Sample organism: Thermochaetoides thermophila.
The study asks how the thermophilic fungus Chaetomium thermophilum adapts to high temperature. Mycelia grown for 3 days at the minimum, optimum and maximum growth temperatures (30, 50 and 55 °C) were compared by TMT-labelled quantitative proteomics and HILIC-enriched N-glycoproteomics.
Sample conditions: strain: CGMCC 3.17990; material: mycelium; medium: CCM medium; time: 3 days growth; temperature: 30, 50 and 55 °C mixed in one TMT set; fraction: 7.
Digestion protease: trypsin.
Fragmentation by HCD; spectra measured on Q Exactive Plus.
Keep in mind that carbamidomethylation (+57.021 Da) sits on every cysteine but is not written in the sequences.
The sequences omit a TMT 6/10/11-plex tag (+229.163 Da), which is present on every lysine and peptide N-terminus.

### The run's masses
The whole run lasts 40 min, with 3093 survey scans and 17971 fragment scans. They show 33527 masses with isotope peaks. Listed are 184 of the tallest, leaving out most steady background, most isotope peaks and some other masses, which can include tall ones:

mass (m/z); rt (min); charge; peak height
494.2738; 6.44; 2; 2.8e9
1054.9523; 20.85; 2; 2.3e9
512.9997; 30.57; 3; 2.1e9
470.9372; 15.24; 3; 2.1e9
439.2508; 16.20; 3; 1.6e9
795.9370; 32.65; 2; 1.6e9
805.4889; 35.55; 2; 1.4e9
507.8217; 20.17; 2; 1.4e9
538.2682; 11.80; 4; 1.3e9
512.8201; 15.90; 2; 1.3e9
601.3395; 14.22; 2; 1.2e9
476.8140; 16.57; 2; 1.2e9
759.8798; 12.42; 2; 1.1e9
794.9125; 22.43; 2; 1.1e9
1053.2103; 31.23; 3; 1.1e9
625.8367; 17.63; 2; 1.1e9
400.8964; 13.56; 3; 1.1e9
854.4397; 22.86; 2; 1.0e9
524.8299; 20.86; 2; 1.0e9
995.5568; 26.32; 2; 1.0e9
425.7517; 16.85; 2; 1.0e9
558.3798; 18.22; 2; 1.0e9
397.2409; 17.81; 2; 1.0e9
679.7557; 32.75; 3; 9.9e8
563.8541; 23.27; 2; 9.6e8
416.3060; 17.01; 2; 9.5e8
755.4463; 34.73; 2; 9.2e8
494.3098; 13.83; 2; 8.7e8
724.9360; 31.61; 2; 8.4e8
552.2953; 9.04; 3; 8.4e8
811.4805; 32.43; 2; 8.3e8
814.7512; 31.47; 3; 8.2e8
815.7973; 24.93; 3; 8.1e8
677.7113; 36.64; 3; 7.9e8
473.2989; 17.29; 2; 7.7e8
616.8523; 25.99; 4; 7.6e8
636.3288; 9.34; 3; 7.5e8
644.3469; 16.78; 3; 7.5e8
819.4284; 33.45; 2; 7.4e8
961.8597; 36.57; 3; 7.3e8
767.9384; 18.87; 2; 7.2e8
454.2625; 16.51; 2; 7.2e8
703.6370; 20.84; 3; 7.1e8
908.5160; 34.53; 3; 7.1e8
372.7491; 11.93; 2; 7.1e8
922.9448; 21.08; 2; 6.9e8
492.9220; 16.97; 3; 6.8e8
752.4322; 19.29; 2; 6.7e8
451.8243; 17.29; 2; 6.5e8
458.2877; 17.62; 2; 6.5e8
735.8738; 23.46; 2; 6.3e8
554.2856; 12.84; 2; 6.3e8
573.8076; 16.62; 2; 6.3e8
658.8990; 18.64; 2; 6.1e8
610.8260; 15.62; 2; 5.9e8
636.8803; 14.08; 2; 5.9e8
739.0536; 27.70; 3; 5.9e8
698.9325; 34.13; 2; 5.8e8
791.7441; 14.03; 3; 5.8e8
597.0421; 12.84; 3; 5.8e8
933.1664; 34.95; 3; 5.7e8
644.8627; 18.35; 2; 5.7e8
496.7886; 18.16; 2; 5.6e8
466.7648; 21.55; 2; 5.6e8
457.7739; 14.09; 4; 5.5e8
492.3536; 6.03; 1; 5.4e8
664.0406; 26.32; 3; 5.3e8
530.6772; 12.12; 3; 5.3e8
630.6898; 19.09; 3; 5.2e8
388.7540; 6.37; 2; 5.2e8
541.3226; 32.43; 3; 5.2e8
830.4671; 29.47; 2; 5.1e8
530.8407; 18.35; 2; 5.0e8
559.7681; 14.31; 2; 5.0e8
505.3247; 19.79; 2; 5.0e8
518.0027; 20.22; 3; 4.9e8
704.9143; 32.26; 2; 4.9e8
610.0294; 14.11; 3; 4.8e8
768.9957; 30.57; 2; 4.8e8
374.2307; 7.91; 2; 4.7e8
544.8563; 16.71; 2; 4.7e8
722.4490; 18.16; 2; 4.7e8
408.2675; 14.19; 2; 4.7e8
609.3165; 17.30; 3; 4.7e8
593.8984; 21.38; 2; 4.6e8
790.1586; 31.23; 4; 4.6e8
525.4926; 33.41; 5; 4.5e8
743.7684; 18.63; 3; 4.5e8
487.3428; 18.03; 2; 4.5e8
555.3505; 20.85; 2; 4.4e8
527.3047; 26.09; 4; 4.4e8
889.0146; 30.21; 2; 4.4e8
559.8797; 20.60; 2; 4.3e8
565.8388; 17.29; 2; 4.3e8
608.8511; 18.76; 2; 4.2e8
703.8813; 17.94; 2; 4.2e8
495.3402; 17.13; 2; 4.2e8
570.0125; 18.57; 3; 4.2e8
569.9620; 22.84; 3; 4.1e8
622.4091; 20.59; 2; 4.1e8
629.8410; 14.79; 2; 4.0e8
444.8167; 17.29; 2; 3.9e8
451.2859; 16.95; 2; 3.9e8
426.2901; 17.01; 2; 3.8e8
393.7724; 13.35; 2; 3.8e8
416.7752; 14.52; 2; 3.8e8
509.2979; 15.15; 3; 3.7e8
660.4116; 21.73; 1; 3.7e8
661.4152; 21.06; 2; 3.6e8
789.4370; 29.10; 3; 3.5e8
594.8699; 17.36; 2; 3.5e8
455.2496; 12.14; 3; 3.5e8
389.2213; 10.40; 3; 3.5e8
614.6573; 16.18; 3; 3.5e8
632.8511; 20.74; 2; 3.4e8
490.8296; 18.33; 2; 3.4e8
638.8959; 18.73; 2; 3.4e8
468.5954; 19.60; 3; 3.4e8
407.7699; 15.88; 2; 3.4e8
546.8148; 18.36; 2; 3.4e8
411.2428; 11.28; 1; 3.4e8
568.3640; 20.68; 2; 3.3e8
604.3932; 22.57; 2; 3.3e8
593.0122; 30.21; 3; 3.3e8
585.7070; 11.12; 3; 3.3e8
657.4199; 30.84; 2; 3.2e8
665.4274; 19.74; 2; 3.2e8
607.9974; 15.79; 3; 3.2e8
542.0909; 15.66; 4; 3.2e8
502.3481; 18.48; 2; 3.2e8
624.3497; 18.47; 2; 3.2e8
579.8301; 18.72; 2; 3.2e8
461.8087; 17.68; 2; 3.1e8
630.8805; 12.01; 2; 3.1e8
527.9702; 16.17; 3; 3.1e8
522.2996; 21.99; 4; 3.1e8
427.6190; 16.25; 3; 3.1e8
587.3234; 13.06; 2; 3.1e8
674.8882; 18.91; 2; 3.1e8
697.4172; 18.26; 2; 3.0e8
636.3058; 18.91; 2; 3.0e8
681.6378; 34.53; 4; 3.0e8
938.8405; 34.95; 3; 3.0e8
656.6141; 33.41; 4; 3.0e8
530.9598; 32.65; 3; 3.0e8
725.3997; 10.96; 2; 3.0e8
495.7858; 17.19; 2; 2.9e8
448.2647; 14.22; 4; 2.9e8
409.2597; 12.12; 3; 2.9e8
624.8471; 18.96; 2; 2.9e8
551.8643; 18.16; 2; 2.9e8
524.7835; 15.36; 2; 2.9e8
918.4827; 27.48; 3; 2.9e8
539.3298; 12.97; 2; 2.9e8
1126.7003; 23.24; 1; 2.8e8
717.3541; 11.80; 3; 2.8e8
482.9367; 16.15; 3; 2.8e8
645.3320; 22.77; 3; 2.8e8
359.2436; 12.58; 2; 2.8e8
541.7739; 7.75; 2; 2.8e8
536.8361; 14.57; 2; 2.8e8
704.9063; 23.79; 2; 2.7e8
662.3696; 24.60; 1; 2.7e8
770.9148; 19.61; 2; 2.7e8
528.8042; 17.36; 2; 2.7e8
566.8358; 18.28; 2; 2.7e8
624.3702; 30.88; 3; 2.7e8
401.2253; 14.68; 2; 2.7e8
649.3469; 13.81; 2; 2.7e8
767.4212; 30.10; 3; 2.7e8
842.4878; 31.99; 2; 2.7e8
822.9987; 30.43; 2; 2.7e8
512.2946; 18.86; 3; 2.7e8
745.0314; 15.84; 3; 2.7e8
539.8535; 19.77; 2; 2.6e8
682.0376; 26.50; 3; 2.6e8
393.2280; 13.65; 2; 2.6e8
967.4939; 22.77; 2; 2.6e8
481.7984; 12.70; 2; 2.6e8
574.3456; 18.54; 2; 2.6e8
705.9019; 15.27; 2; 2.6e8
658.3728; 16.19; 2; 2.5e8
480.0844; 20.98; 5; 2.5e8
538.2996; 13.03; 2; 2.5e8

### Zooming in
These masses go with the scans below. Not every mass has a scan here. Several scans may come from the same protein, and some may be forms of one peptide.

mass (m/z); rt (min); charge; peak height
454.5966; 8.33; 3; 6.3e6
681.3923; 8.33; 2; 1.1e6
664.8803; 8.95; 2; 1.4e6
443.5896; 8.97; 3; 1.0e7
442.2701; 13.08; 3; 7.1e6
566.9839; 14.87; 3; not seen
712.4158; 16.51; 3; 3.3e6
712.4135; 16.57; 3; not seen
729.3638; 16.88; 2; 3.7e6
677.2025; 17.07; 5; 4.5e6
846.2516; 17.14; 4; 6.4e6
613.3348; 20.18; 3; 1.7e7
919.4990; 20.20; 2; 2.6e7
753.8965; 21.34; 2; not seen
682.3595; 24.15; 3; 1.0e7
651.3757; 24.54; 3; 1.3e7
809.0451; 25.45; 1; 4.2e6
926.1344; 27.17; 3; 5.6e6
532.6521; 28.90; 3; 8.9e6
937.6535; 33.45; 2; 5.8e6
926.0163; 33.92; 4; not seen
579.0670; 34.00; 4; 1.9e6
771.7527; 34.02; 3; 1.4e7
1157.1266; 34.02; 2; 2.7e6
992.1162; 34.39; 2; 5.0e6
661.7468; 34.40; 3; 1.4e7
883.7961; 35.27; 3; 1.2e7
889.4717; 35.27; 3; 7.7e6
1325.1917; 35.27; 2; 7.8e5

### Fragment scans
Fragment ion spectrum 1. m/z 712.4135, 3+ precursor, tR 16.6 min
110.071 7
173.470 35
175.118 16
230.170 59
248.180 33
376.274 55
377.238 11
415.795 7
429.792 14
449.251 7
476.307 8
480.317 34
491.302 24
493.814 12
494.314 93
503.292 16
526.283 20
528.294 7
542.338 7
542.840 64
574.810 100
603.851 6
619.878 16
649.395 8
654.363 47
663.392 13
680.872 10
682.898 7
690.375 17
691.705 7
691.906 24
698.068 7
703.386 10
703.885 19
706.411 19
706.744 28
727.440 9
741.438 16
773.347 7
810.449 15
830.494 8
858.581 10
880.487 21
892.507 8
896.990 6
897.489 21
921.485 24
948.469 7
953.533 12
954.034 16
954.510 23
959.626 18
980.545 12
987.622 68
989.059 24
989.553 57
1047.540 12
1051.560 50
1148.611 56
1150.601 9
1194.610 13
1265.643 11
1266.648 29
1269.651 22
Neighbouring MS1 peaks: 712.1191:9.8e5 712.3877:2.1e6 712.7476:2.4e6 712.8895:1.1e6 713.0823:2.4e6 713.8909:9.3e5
Sequences that fit:
#1 LKGTEPPGSGVYDK: 99%
Protein: Peptide-methionine (R)-S-oxide reductase (CTHT_0044150, G0S911, Chaetomium thermophilum)
Explained peaks: 230.17 -> tag ion, 376.27 -> y1, 429.79 -> b4^2, 449.25 -> y6^2, 491.30 -> y2, 494.31 -> b5^2, 526.28 -> y8^2, 542.84 -> b6^2, 574.81 -> y9^2, 619.88 -> b8^2, 654.36 -> y3, 663.39 -> b9^2, 682.90 -> b10-H2O^2, 691.91 -> b10^2, 706.41 -> p-H2O^3, 706.74 -> p-NH3^3, 741.44 -> b11^2, 810.45 -> y5, 858.58 -> b4, 880.49 -> b13^2, 896.99 -> y13^2, 897.49 -> y6, 954.51 -> y7, 959.63 -> a5, 987.62 -> b5, 1051.56 -> y8, 1148.61 -> y9
Another precursor seems to contribute: FVTASADQTVR (2+, m/z 712.39): 175.12 -> y1, 476.31 -> b2, 503.29 -> y4, 921.49 -> b7, 948.47 -> y9, 1047.54 -> y10

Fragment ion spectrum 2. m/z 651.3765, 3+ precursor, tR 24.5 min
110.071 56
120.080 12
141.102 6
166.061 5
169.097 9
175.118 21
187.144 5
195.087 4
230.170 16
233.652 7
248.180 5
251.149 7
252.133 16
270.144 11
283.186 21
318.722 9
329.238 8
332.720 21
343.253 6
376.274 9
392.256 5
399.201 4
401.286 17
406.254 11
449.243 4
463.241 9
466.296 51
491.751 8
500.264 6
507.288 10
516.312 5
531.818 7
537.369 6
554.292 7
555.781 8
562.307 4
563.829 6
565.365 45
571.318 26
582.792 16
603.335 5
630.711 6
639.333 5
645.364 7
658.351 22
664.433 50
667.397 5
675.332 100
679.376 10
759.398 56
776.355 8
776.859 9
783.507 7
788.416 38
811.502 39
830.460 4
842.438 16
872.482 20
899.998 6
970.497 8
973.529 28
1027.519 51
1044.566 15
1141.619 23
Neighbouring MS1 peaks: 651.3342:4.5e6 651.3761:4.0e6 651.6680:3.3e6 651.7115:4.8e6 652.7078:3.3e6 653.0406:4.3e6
Sequences that fit:
#1 VHVVFPATITSPGLER: 99%
Protein: 3-dehydrosphinganine reductase (CTHT_0022810, G0S4H2, Chaetomium thermophilum)
Explained peaks: 110.07 -> immonium H, 120.08 -> immonium F, 141.10 -> internal PA-CO, 169.10 -> internal PA, 175.12 -> y1, 230.17 -> tag ion, 233.65 -> b2^2, 252.13 -> internal PAT-H2O, 270.14 -> internal PAT, 283.19 -> b3^2, 329.24 -> b1, 332.72 -> b4^2, 406.25 -> b5^2, 466.30 -> b2, 531.82 -> b8-H2O^2, 537.37 -> a3, 554.29 -> y5-NH3, 562.31 -> y11-H2O^2, 565.37 -> b3, 571.32 -> y5, 658.35 -> y6, 664.43 -> b4, 759.40 -> y7, 783.51 -> a5, 811.50 -> b5, 872.48 -> y8, 973.53 -> y9, 1044.57 -> y10, 1141.62 -> y11
Another precursor seems to contribute: ICGDIHGQYYDLLR (3+, m/z 651.33): 401.29 -> y3, 516.31 -> y4, 675.33 -> b4, 679.38 -> y5, 788.42 -> b5, 842.44 -> y6, 970.50 -> y7, 1027.52 -> y8

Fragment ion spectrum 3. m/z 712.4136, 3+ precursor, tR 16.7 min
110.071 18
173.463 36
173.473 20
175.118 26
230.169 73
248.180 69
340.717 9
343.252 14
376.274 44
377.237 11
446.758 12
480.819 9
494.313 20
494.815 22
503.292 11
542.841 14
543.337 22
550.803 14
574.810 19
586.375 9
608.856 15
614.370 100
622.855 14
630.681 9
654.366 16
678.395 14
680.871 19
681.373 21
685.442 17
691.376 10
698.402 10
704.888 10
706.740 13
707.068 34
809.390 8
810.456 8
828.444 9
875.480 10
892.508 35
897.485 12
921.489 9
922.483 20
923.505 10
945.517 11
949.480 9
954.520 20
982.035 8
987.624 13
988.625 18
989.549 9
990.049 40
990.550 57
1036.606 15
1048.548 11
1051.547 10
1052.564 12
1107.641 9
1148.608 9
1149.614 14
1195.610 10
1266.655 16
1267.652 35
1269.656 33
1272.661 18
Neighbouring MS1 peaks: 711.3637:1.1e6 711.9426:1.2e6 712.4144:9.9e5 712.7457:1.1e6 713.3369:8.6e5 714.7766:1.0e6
Same precursor as scan 1 and at about the same time. Recurring here: that scan's y1, y3, y5, y6, y7, y8, y9 and y9^2.
Sequences that fit:
#1 LKGTEPPGSGVYDK: 99%
Protein: Peptide-methionine (R)-S-oxide reductase (CTHT_0044150, G0S911, Chaetomium thermophilum)
Explained peaks: 230.17 -> tag ion, 343.25 -> b1, 376.27 -> y1, 494.31 -> b5^2, 494.82 -> b5^2 13C, 542.84 -> b6^2, 574.81 -> y9^2, 654.37 -> y3, 706.74 -> p-NH3^3, 810.46 -> y5, 897.49 -> y6, 954.52 -> y7, 987.62 -> b5, 1051.55 -> y8, 1148.61 -> y9

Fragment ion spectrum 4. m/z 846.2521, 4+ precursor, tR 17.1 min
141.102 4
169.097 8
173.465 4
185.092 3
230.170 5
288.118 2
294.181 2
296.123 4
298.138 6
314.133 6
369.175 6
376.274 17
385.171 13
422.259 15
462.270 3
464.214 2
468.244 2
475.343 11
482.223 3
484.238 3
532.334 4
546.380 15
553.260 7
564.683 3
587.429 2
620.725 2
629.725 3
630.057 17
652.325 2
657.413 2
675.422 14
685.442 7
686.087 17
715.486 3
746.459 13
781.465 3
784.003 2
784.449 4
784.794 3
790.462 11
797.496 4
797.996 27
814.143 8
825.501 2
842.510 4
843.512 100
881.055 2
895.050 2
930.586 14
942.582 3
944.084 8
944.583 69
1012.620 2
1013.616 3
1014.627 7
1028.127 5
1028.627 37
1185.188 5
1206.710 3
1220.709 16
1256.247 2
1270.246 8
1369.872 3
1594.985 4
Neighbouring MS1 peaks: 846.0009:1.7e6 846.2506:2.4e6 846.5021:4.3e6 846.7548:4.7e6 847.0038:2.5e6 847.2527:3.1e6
Sequences that fit:
#1 KQPAEKPQPPVPAPSEAVPAEAVK: 99%
Protein: Mitochondrial intermembrane space import and assembly protein 40 (CTHT_0064920, G0SG38, Chaetomium thermophilum)
Explained peaks: 141.10 -> internal PA-CO, 169.10 -> internal PA, 185.09 -> internal PS, 230.17 -> tag ion, 288.12 -> internal SEA, 294.18 -> internal PPV, 296.12 -> internal PSE-H2O, 298.14 -> internal PAE, 314.13 -> internal PSE, 369.18 -> internal PAEA, 376.27 -> y1, 385.17 -> internal APSE, 422.26 -> y6^2, 462.27 -> internal PPVPA, 468.24 -> internal PAEAV, 475.34 -> y2, 482.22 -> internal PAPSE, 484.24 -> internal PSEAV, 532.33 -> b8^3, 546.38 -> y3, 553.26 -> internal PAPSEA, 564.68 -> b9^3, 587.43 -> b1, 630.06 -> b11^3, 657.41 -> y4-H2O, 675.42 -> y4, 685.44 -> b6^2, 686.09 -> b13^3, 715.49 -> b2, 746.46 -> y5, 790.46 -> b16^3, 798.00 -> b8^2, 814.14 -> b17^3, 825.50 -> y6-H2O, 843.51 -> y6, 895.05 -> b10^2, 942.58 -> y7, 944.58 -> b11^2, 1012.62 -> b5, 1013.62 -> y8, 1028.63 -> b13^2, 1185.19 -> b16^2, 1220.71 -> b17^2, 1270.25 -> b18^2, 1369.87 -> b6, 1594.99 -> b8

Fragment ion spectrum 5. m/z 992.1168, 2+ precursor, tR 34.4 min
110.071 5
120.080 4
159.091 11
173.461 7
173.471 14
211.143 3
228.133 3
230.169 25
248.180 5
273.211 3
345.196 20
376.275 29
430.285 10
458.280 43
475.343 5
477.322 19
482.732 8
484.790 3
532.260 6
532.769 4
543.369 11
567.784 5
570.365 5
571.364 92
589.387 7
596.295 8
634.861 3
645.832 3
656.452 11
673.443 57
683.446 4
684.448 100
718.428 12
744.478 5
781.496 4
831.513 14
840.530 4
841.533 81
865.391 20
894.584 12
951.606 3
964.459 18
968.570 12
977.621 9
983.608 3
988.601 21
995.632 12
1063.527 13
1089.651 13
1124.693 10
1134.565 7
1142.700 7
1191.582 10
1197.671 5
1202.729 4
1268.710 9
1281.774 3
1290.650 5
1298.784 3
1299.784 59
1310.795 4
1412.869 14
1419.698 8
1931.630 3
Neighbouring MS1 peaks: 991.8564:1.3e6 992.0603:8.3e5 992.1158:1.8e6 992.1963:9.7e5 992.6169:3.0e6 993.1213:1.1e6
Sequences that fit:
#1 DLILPLTFPAPVTK: 99%
Protein: MYND-type domain-containing protein (CTHT_0018760, G0S2W8, Chaetomium thermophilum)
Explained peaks: 120.08 -> immonium F, 211.14 -> internal LP, 230.17 -> tag ion, 345.20 -> b1, 376.28 -> y1, 430.29 -> a2, 458.28 -> b2, 477.32 -> y2, 543.37 -> a3, 571.36 -> b3, 656.45 -> a4, 673.44 -> y4, 684.45 -> b4, 744.48 -> y5, 781.50 -> b5, 841.53 -> y6, 894.58 -> b6, 977.62 -> b7-H2O, 983.61 -> p-NH3^2, 988.60 -> y7, 995.63 -> b7, 1089.65 -> y8, 1124.69 -> b8-H2O, 1142.70 -> b8, 1202.73 -> y9, 1281.77 -> y10-H2O, 1299.78 -> y10, 1310.80 -> b10, 1412.87 -> y11

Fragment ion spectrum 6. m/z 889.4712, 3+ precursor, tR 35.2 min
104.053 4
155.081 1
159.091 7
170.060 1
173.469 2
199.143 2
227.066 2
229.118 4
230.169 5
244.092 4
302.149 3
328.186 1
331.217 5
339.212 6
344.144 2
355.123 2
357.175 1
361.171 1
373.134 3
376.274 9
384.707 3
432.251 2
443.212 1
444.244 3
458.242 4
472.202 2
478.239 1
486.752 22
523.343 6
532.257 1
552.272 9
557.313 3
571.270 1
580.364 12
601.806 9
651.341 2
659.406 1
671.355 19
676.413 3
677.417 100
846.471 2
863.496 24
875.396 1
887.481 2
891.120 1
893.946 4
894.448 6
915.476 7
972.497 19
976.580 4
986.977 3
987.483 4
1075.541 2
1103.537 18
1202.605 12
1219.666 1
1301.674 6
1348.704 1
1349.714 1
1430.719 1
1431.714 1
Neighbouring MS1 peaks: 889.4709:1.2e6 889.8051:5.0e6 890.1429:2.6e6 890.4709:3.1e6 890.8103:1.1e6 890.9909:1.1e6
Sequences that fit:
#1 TPENPFGMVVEDQLW[Oxidation]PGFK selected as M+1: 80%
#2 TPENPFGM[Oxidation]VVEDQLWPGFK selected as M+1: 10%
Protein: Uncharacterized protein (CTHT_0024080, G0S549, Chaetomium thermophilum)
Explained peaks, assuming the first: 104.05 -> immonium M, 155.08 -> internal PG, 159.09 -> immonium W, 199.14 -> internal VV, 229.12 -> internal VE, 230.17 -> tag ion, 244.09 -> internal EN, 302.15 -> internal PFG, 328.19 -> internal VVE, 331.22 -> b1, 339.21 -> y4^2, 344.14 -> internal VED, 355.12 -> internal EDQ-H2O, 357.18 -> internal DQL, 373.13 -> internal EDQ, 376.27 -> y1, 443.21 -> internal VVED, 472.20 -> internal VEDQ, 523.34 -> y2, 532.26 -> internal PFGMV, 557.31 -> b3, 580.36 -> y3, 659.41 -> y4-H2O, 671.36 -> b4, 677.42 -> y4, 887.48 -> a6, 915.48 -> b6, 972.50 -> b7, 1075.54 -> a8, 1103.54 -> b8, 1202.61 -> b9, 1301.67 -> b10, 1430.72 -> b11, 1431.71 -> b11 13C

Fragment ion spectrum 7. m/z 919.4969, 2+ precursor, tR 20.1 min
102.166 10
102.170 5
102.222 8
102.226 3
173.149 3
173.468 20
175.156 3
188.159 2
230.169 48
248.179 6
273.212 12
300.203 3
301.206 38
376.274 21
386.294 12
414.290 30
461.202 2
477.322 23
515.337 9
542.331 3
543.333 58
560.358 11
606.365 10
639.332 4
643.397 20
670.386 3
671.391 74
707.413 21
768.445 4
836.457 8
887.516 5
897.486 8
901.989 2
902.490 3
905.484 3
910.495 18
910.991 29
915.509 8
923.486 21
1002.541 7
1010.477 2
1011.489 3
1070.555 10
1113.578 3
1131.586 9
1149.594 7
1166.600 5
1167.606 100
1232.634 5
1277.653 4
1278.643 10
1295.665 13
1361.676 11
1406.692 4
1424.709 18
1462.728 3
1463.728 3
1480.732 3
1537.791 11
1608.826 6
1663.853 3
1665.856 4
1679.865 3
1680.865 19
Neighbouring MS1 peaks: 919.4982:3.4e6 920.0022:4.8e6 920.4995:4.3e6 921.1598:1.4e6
Sequences that fit:
#1 AIEQPFSETETK: 99%
Protein: Mitochondrial intermembrane space import and assembly protein 40 (CTHT_0064920, G0SG38, Chaetomium thermophilum)
Explained peaks: 230.17 -> tag ion, 273.21 -> a1, 301.21 -> b1, 376.27 -> y1, 386.29 -> a2, 414.29 -> b2, 461.20 -> internal PFSE, 477.32 -> y2, 515.34 -> a3, 543.33 -> b3, 606.37 -> y3, 639.33 -> y9-H2O^2, 643.40 -> a4, 671.39 -> b4, 707.41 -> y4, 768.45 -> b5, 836.46 -> y5, 887.52 -> a6, 905.48 -> y6-H2O, 910.50 -> p-H2O^2, 910.99 -> p-NH3^2, 915.51 -> b6, 923.49 -> y6, 1002.54 -> b7, 1070.56 -> y7, 1113.58 -> b8-H2O, 1131.59 -> b8, 1149.59 -> y8-H2O, 1167.61 -> y8, 1232.63 -> b9, 1277.65 -> y9-H2O, 1278.64 -> y9-NH3, 1295.67 -> y9, 1361.68 -> b10, 1406.69 -> y10-H2O, 1424.71 -> y10, 1462.73 -> b11, 1463.73 -> b11 13C, 1537.79 -> y11

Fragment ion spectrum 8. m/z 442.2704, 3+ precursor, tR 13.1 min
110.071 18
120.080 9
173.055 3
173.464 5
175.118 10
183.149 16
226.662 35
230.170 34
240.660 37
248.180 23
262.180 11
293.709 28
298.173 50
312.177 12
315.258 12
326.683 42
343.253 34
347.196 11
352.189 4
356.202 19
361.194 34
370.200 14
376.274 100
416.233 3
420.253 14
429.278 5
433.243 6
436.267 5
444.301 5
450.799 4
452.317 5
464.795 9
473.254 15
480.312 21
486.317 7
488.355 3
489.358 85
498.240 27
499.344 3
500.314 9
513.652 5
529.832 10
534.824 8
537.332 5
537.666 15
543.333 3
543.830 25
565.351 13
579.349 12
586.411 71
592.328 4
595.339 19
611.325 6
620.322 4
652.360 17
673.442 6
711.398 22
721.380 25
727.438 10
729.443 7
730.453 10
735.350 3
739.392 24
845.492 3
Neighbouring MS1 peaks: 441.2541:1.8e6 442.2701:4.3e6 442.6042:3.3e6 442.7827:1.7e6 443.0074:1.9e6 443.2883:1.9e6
Sequences that fit:
#1 LHDGSPLK: 99%
Protein: MYND-type domain-containing protein (CTHT_0018760, G0S2W8, Chaetomium thermophilum)
Explained peaks: 110.07 -> immonium H, 173.06 -> internal DG, 230.17 -> tag ion, 240.66 -> b2^2, 293.71 -> y3^2, 298.17 -> b3^2, 315.26 -> a1, 326.68 -> b4^2, 343.25 -> b1, 361.19 -> b5-H2O^2, 370.20 -> b5^2, 376.27 -> y1, 436.27 -> p-H2O^3, 452.32 -> a2, 480.31 -> b2, 489.36 -> y2, 586.41 -> y3, 595.34 -> b3, 652.36 -> b4, 673.44 -> y4, 711.40 -> a5, 721.38 -> b5-H2O, 739.39 -> b5, 845.49 -> y6

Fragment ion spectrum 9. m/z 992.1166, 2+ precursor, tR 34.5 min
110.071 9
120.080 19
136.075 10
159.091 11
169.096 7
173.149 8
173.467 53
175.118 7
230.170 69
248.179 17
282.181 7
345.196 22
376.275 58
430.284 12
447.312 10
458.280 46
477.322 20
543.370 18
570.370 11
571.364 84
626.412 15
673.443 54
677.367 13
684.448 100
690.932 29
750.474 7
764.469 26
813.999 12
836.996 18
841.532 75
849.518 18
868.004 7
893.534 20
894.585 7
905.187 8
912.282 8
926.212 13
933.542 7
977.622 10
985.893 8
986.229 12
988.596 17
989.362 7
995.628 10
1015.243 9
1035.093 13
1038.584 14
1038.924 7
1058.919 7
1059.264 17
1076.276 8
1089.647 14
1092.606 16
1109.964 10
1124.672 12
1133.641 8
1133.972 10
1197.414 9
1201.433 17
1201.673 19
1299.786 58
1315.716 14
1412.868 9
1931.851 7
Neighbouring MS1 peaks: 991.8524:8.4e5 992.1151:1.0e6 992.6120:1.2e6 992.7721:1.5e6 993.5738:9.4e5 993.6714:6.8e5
Same precursor as scan 5 and at about the same time. Recurring here: scan 5's y1, y2, y4, y6, y7, y8, y10 and y11.
Sequences that fit:
#1 DLILPLTFPAPVTK: 99%
Protein: MYND-type domain-containing protein (CTHT_0018760, G0S2W8, Chaetomium thermophilum)
Explained peaks: 120.08 -> immonium F, 169.10 -> internal PA, 230.17 -> tag ion, 345.20 -> b1, 376.28 -> y1, 430.28 -> a2, 458.28 -> b2, 477.32 -> y2, 543.37 -> a3, 571.36 -> b3, 673.44 -> y4, 684.45 -> b4, 841.53 -> y6, 894.59 -> b6, 977.62 -> b7-H2O, 988.60 -> y7, 995.63 -> b7, 1089.65 -> y8, 1299.79 -> y10, 1412.87 -> y11

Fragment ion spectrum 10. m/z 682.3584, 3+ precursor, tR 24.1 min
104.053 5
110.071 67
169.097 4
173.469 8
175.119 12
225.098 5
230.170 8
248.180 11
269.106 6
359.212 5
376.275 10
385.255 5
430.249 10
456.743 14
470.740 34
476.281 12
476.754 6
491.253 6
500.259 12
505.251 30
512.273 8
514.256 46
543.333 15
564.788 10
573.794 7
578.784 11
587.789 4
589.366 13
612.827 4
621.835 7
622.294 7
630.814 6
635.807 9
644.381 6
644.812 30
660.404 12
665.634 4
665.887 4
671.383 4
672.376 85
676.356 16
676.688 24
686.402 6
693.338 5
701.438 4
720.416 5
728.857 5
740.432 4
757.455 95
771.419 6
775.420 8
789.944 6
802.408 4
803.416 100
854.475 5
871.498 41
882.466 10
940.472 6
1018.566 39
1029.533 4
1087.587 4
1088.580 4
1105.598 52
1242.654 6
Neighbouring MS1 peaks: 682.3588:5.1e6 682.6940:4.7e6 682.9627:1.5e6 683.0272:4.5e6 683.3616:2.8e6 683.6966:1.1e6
Sequences that fit:
#1 EAIEMHSFNPAISLTR: 99%
Protein: MYND-type domain-containing protein (CTHT_0018760, G0S2W8, Chaetomium thermophilum)
Explained peaks: 104.05 -> immonium M, 110.07 -> immonium H, 169.10 -> internal PA, 175.12 -> y1, 225.10 -> internal HS, 230.17 -> tag ion, 269.11 -> internal MH, 359.21 -> b1, 430.25 -> b2, 470.74 -> b6^2, 476.28 -> y4, 505.25 -> b7-H2O^2, 514.26 -> b7^2, 543.33 -> b3, 578.78 -> b8-H2O^2, 587.79 -> b8^2, 589.37 -> y5, 612.83 -> y11-H2O^2, 621.84 -> y11^2, 635.81 -> b9-H2O^2, 644.38 -> a4, 644.81 -> b9^2, 660.40 -> y6, 672.38 -> b4, 676.36 -> p-H2O^3, 676.69 -> p-NH3^3, 693.34 -> b10^2, 728.86 -> b11^2, 740.43 -> y7-NH3, 757.46 -> y7, 775.42 -> a5, 803.42 -> b5, 854.48 -> y8-NH3, 871.50 -> y8, 940.47 -> b6, 1018.57 -> y9, 1087.59 -> y10-H2O, 1088.58 -> y10-NH3, 1105.60 -> y10, 1242.65 -> y11

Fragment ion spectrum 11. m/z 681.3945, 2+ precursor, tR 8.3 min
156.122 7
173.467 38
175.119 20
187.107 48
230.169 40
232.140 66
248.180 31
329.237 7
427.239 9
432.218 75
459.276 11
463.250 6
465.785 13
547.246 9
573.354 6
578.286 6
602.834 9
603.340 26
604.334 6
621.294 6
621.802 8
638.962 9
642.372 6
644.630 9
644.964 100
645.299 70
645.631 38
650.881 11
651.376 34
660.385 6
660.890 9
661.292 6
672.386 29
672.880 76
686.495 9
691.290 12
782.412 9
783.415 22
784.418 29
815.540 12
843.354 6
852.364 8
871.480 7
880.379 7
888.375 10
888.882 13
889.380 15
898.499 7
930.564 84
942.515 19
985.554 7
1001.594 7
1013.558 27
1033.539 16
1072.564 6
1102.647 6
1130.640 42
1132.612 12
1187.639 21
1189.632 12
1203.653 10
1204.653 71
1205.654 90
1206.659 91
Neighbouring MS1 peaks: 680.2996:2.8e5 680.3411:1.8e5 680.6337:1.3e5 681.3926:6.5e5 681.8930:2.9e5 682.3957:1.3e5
Sequences that fit:
#1 VKEDAEGR: 99%
Protein: Uncharacterized protein (CTHT_0043130, G0SAQ6, Chaetomium thermophilum)
Explained peaks: 175.12 -> y1, 230.17 -> tag ion, 232.14 -> y2, 329.24 -> b1, 432.22 -> y4, 465.79 -> b4^2, 547.25 -> y5, 672.39 -> p-H2O^2, 672.88 -> p-NH3^2, 686.50 -> b2, 815.54 -> b3, 930.56 -> b4, 1001.59 -> b5, 1033.54 -> y7, 1102.65 -> a6, 1130.64 -> b6

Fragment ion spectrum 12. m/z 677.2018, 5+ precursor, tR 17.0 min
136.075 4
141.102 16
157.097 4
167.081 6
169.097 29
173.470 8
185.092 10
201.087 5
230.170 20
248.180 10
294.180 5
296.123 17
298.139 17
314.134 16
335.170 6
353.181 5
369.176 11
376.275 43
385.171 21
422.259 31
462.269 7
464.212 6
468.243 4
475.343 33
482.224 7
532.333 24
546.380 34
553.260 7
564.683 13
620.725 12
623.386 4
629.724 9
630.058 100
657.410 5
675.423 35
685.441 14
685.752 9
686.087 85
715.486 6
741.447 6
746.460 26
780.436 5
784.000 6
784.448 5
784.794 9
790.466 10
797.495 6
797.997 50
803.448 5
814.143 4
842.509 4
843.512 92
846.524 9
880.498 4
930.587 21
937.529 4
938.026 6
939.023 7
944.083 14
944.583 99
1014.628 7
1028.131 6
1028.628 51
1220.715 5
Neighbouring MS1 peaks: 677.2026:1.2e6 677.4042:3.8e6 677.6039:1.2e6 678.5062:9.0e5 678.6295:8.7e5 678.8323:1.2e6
Same neutral mass as scan 4, in a different charge state and at about the same time. Recurring here: that scan's b17^3, y1, y2, y3, y4, y5, y6 and y6^2.
Sequences that fit:
#1 KQPAEKPQPPVPAPSEAVPAEAVK: 99%
Protein: Mitochondrial intermembrane space import and assembly protein 40 (CTHT_0064920, G0SG38, Chaetomium thermophilum)
Explained peaks: 141.10 -> internal PA-CO, 157.10 -> internal PS-CO, 167.08 -> internal PS-H2O, 169.10 -> internal PA, 185.09 -> internal PS, 201.09 -> internal AE, 230.17 -> tag ion, 294.18 -> internal PPV, 296.12 -> internal PSE-H2O, 298.14 -> internal PAE, 314.13 -> internal PSE, 353.18 -> internal PAPS, 369.18 -> internal PAEA, 376.28 -> y1, 385.17 -> internal APSE, 422.26 -> y6^2, 462.27 -> internal PPVPA, 468.24 -> internal PAEAV, 475.34 -> y2, 482.22 -> internal PAPSE, 532.33 -> b8^3, 546.38 -> y3, 553.26 -> internal PAPSEA, 564.68 -> b9^3, 630.06 -> b11^3, 657.41 -> y4-H2O, 675.42 -> y4, 685.44 -> b6^2, 686.09 -> b13^3, 715.49 -> b2, 746.46 -> y5, 790.47 -> b16^3, 798.00 -> b8^2, 814.14 -> b17^3, 843.51 -> y6, 846.52 -> b9^2, 944.58 -> b11^2, 1028.63 -> b13^2, 1220.72 -> b17^2

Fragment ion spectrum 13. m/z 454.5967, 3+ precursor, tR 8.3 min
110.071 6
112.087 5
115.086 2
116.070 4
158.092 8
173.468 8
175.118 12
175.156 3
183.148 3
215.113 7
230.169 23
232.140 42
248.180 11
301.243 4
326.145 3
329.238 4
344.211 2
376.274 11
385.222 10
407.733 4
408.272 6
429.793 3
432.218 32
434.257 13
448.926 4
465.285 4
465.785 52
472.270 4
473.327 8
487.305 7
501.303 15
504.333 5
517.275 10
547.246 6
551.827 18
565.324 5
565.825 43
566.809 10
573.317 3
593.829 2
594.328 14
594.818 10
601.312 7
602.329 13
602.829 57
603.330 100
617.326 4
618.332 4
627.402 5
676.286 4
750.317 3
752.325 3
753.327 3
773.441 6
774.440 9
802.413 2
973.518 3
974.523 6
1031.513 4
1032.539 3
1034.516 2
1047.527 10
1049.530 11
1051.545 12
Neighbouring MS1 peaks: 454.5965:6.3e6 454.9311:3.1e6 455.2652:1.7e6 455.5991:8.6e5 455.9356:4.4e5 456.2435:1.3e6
Same neutral mass as scan 11, in a different charge state and at about the same time. Recurring here: that scan's b1, b4^2, y1, y2, y4 and y5.
Sequences that fit:
#1 VKEDAEGR: 99%
Protein: Uncharacterized protein (CTHT_0043130, G0SAQ6, Chaetomium thermophilum)
Explained peaks: 112.09 -> immonium R-NH3, 158.09 -> y1-NH3, 175.12 -> y1, 215.11 -> y2-NH3, 230.17 -> tag ion, 232.14 -> y2, 301.24 -> a1, 329.24 -> b1, 408.27 -> b3^2, 432.22 -> y4, 465.79 -> b4^2, 501.30 -> b5^2, 517.28 -> y7^2, 547.25 -> y5, 565.83 -> b6^2, 602.33 -> internal KED, 676.29 -> y6

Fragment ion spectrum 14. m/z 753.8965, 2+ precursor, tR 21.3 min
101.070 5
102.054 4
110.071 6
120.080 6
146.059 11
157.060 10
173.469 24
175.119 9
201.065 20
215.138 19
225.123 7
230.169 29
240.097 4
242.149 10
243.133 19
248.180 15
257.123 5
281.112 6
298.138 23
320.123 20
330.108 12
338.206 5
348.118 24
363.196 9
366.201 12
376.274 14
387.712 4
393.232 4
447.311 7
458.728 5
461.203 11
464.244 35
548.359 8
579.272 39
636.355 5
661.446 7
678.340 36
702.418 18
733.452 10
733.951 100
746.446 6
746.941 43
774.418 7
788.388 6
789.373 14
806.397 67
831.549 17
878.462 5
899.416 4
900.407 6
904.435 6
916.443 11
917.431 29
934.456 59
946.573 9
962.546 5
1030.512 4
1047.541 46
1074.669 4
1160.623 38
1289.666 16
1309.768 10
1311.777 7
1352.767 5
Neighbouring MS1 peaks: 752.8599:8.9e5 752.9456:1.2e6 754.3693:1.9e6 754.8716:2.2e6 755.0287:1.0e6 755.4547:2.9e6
Sequences that fit: unidentified

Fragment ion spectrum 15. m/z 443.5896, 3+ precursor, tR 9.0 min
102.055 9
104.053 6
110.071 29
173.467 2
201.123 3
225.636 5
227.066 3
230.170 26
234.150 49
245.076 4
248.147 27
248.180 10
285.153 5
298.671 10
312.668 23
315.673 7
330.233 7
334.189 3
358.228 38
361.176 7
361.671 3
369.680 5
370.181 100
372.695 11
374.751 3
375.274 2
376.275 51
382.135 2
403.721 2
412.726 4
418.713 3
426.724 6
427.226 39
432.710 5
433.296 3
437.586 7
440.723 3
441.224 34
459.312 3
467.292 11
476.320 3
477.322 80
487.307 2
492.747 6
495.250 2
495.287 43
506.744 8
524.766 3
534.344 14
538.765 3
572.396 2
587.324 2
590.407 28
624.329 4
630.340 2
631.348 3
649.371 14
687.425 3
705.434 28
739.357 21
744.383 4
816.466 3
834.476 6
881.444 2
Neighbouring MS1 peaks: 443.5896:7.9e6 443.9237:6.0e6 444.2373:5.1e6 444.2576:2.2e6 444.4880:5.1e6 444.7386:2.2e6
Sequences that fit:
#1 QHEDLTK: 99%
Protein: Uncharacterized protein (CTHT_0043130, G0SAQ6, Chaetomium thermophilum)
Explained peaks: 102.06 -> immonium E, 110.07 -> immonium H, 227.07 -> internal ED-H2O, 230.17 -> tag ion, 245.08 -> internal ED, 248.15 -> b2^2, 312.67 -> b3^2, 330.23 -> a1, 358.23 -> b1, 361.18 -> b4-H2O^2, 361.67 -> b4-NH3^2, 370.18 -> b4^2, 376.28 -> y1, 382.14 -> internal HED, 426.72 -> b5^2, 437.59 -> p-H2O^3, 459.31 -> y2-H2O, 467.29 -> a2, 477.32 -> y2, 495.29 -> b2, 572.40 -> y3-H2O, 590.41 -> y3, 624.33 -> b3, 687.43 -> y4-H2O, 705.43 -> y4, 739.36 -> b4, 816.47 -> y5-H2O, 834.48 -> y5

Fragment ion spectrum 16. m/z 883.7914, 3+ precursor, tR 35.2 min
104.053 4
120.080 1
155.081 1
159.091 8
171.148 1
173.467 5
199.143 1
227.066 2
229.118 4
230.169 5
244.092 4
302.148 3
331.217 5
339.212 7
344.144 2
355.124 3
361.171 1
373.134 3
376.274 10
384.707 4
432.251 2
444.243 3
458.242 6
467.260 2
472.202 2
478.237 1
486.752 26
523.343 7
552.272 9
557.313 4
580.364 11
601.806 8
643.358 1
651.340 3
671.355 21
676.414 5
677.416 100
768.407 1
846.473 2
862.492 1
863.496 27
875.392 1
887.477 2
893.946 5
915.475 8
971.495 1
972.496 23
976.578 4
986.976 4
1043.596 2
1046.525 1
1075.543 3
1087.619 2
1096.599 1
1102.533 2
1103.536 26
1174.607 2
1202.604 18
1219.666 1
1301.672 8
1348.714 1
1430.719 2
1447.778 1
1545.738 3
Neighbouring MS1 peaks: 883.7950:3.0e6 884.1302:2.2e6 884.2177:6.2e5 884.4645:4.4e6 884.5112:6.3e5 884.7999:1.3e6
Sequences that fit:
#1 TPENPFGMVVEDQLWPGFK: 99%
Protein: Uncharacterized protein (CTHT_0024080, G0S549, Chaetomium thermophilum)
Explained peaks: 104.05 -> immonium M, 120.08 -> immonium F, 155.08 -> internal PG, 159.09 -> immonium W, 171.15 -> internal VV-CO, 199.14 -> internal VV, 229.12 -> internal VE, 230.17 -> tag ion, 244.09 -> internal EN, 302.15 -> internal PFG, 331.22 -> b1, 339.21 -> y4^2, 344.14 -> internal VED, 355.12 -> internal EDQ-H2O, 373.13 -> internal EDQ, 376.27 -> y1, 432.25 -> y5^2, 472.20 -> internal VEDQ, 523.34 -> y2, 557.31 -> b3, 580.36 -> y3, 643.36 -> a4, 671.36 -> b4, 677.42 -> y4, 768.41 -> b5, 846.47 -> y5-NH3, 863.50 -> y5, 887.48 -> a6, 915.48 -> b6, 972.50 -> b7, 976.58 -> y6, 1075.54 -> a8, 1087.62 -> y7-NH3, 1103.54 -> b8, 1174.61 -> a9, 1202.60 -> b9, 1219.67 -> y8, 1301.67 -> b10, 1348.71 -> y9, 1430.72 -> b11, 1447.78 -> y10, 1545.74 -> b12

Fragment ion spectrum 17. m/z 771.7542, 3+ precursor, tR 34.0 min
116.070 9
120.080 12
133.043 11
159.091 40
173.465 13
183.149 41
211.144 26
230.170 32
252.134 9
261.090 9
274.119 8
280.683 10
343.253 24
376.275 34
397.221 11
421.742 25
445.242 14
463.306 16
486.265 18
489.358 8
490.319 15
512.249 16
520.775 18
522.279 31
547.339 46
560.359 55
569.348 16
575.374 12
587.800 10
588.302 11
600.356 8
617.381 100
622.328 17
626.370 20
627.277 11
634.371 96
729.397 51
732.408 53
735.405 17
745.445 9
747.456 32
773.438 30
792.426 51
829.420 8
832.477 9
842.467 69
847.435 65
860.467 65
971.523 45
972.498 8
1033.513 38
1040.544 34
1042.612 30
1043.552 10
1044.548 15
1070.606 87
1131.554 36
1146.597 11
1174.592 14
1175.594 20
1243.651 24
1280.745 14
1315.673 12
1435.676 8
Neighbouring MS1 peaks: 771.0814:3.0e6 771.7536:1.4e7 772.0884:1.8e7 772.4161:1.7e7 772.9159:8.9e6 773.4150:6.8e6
Sequences that fit:
#1 LPEGFSPLPLWDDGPSK: 99%
Protein: MYND-type domain-containing protein (CTHT_0018760, G0S2W8, Chaetomium thermophilum)
Explained peaks: 120.08 -> immonium F, 159.09 -> immonium W, 183.15 -> internal PL-CO, 211.14 -> internal PL, 230.17 -> tag ion, 280.68 -> y3^2, 343.25 -> b1, 376.28 -> y1, 397.22 -> internal PLW, 445.24 -> internal FSPL, 463.31 -> y2, 512.25 -> internal PLWD, 560.36 -> y3, 569.35 -> b3, 600.36 -> y4-NH3, 617.38 -> y4, 622.33 -> y9^2, 626.37 -> b4, 627.28 -> internal PLWDD, 732.41 -> y5, 745.45 -> a5, 773.44 -> b5, 829.42 -> y6-H2O, 832.48 -> a6, 842.47 -> b6-H2O, 847.44 -> y6, 860.47 -> b6, 1033.51 -> y7, 1042.61 -> a8, 1070.61 -> b8, 1146.60 -> y8, 1243.65 -> y9, 1280.75 -> b10

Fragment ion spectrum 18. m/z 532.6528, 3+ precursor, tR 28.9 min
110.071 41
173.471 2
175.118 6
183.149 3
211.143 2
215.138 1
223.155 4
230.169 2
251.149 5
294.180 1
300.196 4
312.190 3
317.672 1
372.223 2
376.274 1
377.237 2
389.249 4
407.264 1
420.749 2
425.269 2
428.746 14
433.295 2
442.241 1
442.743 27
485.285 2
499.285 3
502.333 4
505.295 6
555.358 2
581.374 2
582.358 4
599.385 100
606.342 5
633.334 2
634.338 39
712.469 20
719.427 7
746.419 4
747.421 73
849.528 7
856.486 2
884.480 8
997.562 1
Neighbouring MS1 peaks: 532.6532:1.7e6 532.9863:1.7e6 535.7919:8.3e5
Sequences that fit:
#1 FQELHLPITLR: 99%
Protein: Uncharacterized protein (CTHT_0038060, G0S898, Chaetomium thermophilum)
Explained peaks: 110.07 -> immonium H, 175.12 -> y1, 183.15 -> internal LP-CO, 211.14 -> internal LP, 215.14 -> internal IT, 223.16 -> internal LH-CO, 230.17 -> tag ion, 251.15 -> internal LH, 294.18 -> internal PIT-H2O, 300.20 -> y5^2, 312.19 -> internal PIT, 372.22 -> y3-NH3, 377.24 -> b1, 389.25 -> y3, 425.27 -> y7^2, 442.74 -> b5^2, 499.29 -> b6^2, 502.33 -> y4, 505.30 -> b2, 581.37 -> y5-H2O, 582.36 -> y5-NH3, 599.39 -> y5, 606.34 -> a3, 634.34 -> b3, 712.47 -> y6, 719.43 -> a4, 747.42 -> b4, 849.53 -> y7, 856.49 -> a5, 884.48 -> b5, 997.56 -> b6

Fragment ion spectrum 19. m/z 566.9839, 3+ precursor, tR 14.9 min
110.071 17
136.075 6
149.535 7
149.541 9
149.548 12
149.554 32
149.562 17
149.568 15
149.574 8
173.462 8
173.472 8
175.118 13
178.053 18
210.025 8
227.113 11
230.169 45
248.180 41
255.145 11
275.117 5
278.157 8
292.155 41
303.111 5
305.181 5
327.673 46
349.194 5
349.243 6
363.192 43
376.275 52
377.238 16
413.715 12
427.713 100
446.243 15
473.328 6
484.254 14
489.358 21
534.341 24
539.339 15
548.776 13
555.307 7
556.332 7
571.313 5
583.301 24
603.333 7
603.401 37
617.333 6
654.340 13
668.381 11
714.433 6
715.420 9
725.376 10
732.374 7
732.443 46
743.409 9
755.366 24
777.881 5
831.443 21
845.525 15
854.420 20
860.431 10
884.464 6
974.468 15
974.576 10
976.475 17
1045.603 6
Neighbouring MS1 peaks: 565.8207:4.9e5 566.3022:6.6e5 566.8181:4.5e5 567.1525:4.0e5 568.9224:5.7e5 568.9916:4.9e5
Sequences that fit:
#1 SEHAAEIENLK: 99%
Protein: Uncharacterized protein (CTHT_0043130, G0SAQ6, Chaetomium thermophilum)
Explained peaks: 110.07 -> immonium H, 230.17 -> tag ion, 292.16 -> b3^2, 327.67 -> b4^2, 363.19 -> b5^2, 376.28 -> y1, 427.71 -> b6^2, 446.24 -> b2, 484.25 -> b7^2, 489.36 -> y2, 548.78 -> b8^2, 555.31 -> a3, 583.30 -> b3, 603.40 -> y3, 654.34 -> b4, 714.43 -> y4-H2O, 715.42 -> y4-NH3, 725.38 -> b5, 732.44 -> y4, 845.53 -> y5, 854.42 -> b6, 974.58 -> y6, 1045.60 -> y7

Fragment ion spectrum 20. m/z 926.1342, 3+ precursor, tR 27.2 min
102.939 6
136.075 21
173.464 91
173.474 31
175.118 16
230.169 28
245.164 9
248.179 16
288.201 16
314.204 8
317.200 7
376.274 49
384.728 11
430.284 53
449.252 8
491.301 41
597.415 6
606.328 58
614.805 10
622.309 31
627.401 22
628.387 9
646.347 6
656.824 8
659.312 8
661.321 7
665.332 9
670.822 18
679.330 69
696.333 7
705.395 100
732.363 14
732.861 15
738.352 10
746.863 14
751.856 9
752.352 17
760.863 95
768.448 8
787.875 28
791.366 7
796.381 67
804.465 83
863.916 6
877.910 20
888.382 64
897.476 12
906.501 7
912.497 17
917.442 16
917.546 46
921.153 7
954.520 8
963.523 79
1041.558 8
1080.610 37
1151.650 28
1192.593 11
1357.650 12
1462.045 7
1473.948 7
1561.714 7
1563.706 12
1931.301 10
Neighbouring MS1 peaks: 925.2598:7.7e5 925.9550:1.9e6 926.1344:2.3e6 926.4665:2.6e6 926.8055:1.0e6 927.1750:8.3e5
Sequences that fit: unidentified

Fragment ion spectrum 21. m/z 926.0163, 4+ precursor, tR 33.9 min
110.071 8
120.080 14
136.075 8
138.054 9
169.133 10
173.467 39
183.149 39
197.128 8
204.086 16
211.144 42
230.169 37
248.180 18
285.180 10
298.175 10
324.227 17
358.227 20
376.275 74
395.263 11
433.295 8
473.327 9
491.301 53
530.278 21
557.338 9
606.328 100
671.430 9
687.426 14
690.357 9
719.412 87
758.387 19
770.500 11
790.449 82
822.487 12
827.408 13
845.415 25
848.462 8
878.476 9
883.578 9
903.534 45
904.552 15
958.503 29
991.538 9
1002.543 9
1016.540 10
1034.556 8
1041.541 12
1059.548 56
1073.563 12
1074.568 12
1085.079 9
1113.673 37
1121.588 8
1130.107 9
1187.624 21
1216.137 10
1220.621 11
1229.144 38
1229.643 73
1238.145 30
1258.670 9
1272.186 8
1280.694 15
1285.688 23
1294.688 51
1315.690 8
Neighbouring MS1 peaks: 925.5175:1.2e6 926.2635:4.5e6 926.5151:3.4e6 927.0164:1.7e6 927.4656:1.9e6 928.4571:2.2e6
Sequences that fit:
#1 QPSTDSITPVTLNTPHINLDTLPILALDDK: 99%
Protein: MYND-type domain-containing protein (CTHT_0018760, G0S2W8, Chaetomium thermophilum)
Explained peaks: 110.07 -> immonium H, 169.13 -> internal PV-CO, 183.15 -> internal LP-CO, 197.13 -> internal PV, 211.14 -> internal LP, 230.17 -> tag ion, 298.18 -> internal TPV, 324.23 -> internal LPI, 358.23 -> b1, 376.28 -> y1, 395.26 -> internal PILA, 491.30 -> y2, 557.34 -> y8^2, 606.33 -> y3, 690.36 -> internal PHINLD, 719.41 -> y4, 758.39 -> b5, 790.45 -> y5, 827.41 -> b6-H2O, 845.42 -> b6, 903.53 -> y6, 958.50 -> b7, 1016.54 -> b17^2, 1041.54 -> b8-H2O, 1059.55 -> b8, 1073.56 -> b18^2, 1113.67 -> y8, 1121.59 -> b19-NH3^2, 1130.11 -> b19^2, 1187.62 -> b20^2, 1229.14 -> b21-H2O^2, 1229.64 -> b21-NH3^2, 1238.15 -> b21^2, 1285.69 -> b22-H2O^2, 1294.69 -> b22^2

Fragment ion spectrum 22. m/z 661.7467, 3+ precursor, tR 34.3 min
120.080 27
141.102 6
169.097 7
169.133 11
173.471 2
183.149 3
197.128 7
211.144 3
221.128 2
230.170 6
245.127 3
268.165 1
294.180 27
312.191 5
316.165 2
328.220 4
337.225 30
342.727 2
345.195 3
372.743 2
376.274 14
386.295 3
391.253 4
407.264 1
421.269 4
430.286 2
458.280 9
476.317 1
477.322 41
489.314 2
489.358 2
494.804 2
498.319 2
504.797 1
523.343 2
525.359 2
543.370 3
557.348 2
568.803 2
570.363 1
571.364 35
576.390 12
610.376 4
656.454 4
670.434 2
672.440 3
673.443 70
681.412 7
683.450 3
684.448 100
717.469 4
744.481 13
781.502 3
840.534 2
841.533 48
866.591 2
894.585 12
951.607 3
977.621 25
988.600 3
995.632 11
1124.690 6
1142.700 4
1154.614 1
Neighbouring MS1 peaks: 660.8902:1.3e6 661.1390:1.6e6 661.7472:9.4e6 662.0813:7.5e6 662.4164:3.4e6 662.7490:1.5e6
The same neutral mass as scan 9, at another charge and at about the same time. The peaks in common include scan 9's b4, b6, b7, y1, y2, y4, y6 and y7.
Sequences that fit:
#1 DLILPLTFPAPVTK: 99%
Protein: MYND-type domain-containing protein (CTHT_0018760, G0S2W8, Chaetomium thermophilum)
Explained peaks: 120.08 -> immonium F, 141.10 -> internal PA-CO, 169.10 -> internal PA, 169.13 -> internal PV-CO, 183.15 -> internal LP-CO, 197.13 -> internal PV, 211.14 -> internal LP, 230.17 -> tag ion, 245.13 -> internal FP, 268.17 -> internal APV, 294.18 -> internal PLT-H2O, 312.19 -> internal PLT, 316.17 -> internal FPA, 328.22 -> y4-H2O^2, 337.23 -> y4^2, 345.20 -> b1, 372.74 -> y5^2, 376.27 -> y1, 421.27 -> y6^2, 430.29 -> a2, 458.28 -> b2, 477.32 -> y2, 494.80 -> y7^2, 543.37 -> a3, 571.36 -> b3, 576.39 -> y3, 656.45 -> a4, 673.44 -> y4, 684.45 -> b4, 744.48 -> y5, 781.50 -> b5, 841.53 -> y6, 866.59 -> a6, 894.59 -> b6, 977.62 -> b7-H2O, 988.60 -> y7, 995.63 -> b7, 1124.69 -> b8-H2O, 1142.70 -> b8

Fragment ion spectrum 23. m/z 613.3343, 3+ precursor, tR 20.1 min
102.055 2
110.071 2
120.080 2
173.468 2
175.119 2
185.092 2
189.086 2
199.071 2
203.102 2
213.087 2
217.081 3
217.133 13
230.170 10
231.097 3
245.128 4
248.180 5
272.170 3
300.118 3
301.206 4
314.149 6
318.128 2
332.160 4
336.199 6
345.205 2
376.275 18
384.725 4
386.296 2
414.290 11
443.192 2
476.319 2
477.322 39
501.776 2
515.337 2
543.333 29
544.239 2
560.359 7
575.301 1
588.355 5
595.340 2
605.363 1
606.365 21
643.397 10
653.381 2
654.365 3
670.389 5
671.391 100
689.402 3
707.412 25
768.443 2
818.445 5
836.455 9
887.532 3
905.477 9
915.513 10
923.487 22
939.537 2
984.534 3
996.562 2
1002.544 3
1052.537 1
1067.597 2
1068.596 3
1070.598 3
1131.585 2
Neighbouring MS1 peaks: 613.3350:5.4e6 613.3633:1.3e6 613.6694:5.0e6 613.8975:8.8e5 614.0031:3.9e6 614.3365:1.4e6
Same neutral mass as scan 7, at another charge and at about the same time. The peaks in common include scan 7's b7, b8, y1, y2, y3, y4, y5 and y6.
Sequences that fit:
#1 AIEQPFSETETK: 99%
Protein: Mitochondrial intermembrane space import and assembly protein 40 (CTHT_0064920, G0SG38, Chaetomium thermophilum)
Explained peaks: 102.06 -> immonium E, 120.08 -> immonium F, 189.09 -> internal SE-CO, 199.07 -> internal SE-H2O, 203.10 -> internal ET-CO, 213.09 -> internal ET-H2O, 217.08 -> internal SE, 217.13 -> internal PF-CO, 230.17 -> tag ion, 231.10 -> internal ET, 245.13 -> internal PF, 300.12 -> internal SET-H2O, 301.21 -> b1, 314.15 -> internal PFS-H2O, 318.13 -> internal SET, 332.16 -> internal PFS, 345.21 -> y4-H2O^2, 376.28 -> y1, 386.30 -> a2, 414.29 -> b2, 477.32 -> y2, 515.34 -> a3, 543.33 -> b3, 575.30 -> y8-H2O^2, 588.36 -> y3-H2O, 606.37 -> y3, 643.40 -> a4, 653.38 -> b4-H2O, 654.37 -> b4-NH3, 671.39 -> b4, 689.40 -> y4-H2O, 707.41 -> y4, 768.44 -> b5, 818.45 -> y5-H2O, 836.46 -> y5, 905.48 -> y6-H2O, 915.51 -> b6, 923.49 -> y6, 984.53 -> b7-H2O, 1002.54 -> b7, 1052.54 -> y7-H2O, 1131.59 -> b8

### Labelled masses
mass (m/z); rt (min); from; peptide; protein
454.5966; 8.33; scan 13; VKEDAEGR; Uncharacterized protein (G0SAQ6)
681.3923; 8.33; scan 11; VKEDAEGR; Uncharacterized protein (G0SAQ6)
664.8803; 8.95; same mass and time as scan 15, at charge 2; QHEDLTK; Uncharacterized protein (G0SAQ6)
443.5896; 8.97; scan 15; QHEDLTK; Uncharacterized protein (G0SAQ6)
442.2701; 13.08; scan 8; LHDGSPLK; MYND-type domain-containing protein (G0S2W8)
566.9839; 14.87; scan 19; SEHAAEIENLK; Uncharacterized protein (G0SAQ6)
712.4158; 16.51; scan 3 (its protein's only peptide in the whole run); LKGTEPPGSGVYDK; Peptide-methionine (R)-S-oxide reductase (G0S911) (rests on one peptide)
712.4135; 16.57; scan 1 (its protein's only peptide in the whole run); LKGTEPPGSGVYDK; Peptide-methionine (R)-S-oxide reductase (G0S911) (rests on one peptide)
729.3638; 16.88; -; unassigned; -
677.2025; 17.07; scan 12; KQPAEKPQPPVPAPSEAVPAEAVK; Mitochondrial intermembrane space import and assembly protein 40 (G0SG38)
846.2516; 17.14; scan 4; KQPAEKPQPPVPAPSEAVPAEAVK; Mitochondrial intermembrane space import and assembly protein 40 (G0SG38)
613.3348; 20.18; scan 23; AIEQPFSETETK; Mitochondrial intermembrane space import and assembly protein 40 (G0SG38)
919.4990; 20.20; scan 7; AIEQPFSETETK; Mitochondrial intermembrane space import and assembly protein 40 (G0SG38)
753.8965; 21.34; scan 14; unassigned; -
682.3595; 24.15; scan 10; EAIEMHSFNPAISLTR; MYND-type domain-containing protein (G0S2W8)
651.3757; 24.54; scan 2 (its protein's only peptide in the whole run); VHVVFPATITSPGLER; 3-dehydrosphinganine reductase (G0S4H2) (rests on one peptide)
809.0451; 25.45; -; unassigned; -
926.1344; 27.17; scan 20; unassigned; -
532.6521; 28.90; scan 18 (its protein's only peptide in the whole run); FQELHLPITLR; Uncharacterized protein (G0S898) (rests on one peptide)
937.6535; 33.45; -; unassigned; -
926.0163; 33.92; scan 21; QPSTDSITPVTLNTPHINLDTLPILALDDK; MYND-type domain-containing protein (G0S2W8)
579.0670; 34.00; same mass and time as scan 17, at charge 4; LPEGFSPLPLWDDGPSK; MYND-type domain-containing protein (G0S2W8)
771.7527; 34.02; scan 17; LPEGFSPLPLWDDGPSK; MYND-type domain-containing protein (G0S2W8)
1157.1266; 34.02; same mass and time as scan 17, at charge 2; LPEGFSPLPLWDDGPSK; MYND-type domain-containing protein (G0S2W8)
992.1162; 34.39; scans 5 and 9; DLILPLTFPAPVTK; MYND-type domain-containing protein (G0S2W8)
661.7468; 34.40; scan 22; DLILPLTFPAPVTK; MYND-type domain-containing protein (G0S2W8)
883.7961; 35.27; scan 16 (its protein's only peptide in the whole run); TPENPFGMVVEDQLWPGFK; Uncharacterized protein (G0S549) (rests on one peptide)
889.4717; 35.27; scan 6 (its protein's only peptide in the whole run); TPENPFGMVVEDQLW[Oxidation]PGFK selected as M+1 (site uncertain); Uncharacterized protein (G0S549) (rests on one peptide)
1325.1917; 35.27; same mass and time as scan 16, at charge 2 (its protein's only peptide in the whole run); TPENPFGMVVEDQLWPGFK; Uncharacterized protein (G0S549) (rests on one peptide)

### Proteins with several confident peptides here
- Scans 4, 7, 12 and 23: 2 peptides of Mitochondrial intermembrane space import and assembly protein 40 (CTHT_0064920, G0SG38, Chaetomium thermophilum). These scans cover residues 115-150 of its 539 residues.
- Scans 5, 8, 9, 10, 17, 21 and 22: 5 peptides of MYND-type domain-containing protein (CTHT_0018760, G0S2W8, Chaetomium thermophilum). These scans cover residues 14-29, 262-269, 855-868, 908-937 and 1124-1140 of its 1298 residues.
- Scans 11, 13, 15 and 19: 3 peptides of Uncharacterized protein (CTHT_0043130, G0SAQ6, Chaetomium thermophilum). These scans cover residues 429-439, 469-476 and 704-710 of its 1294 residues.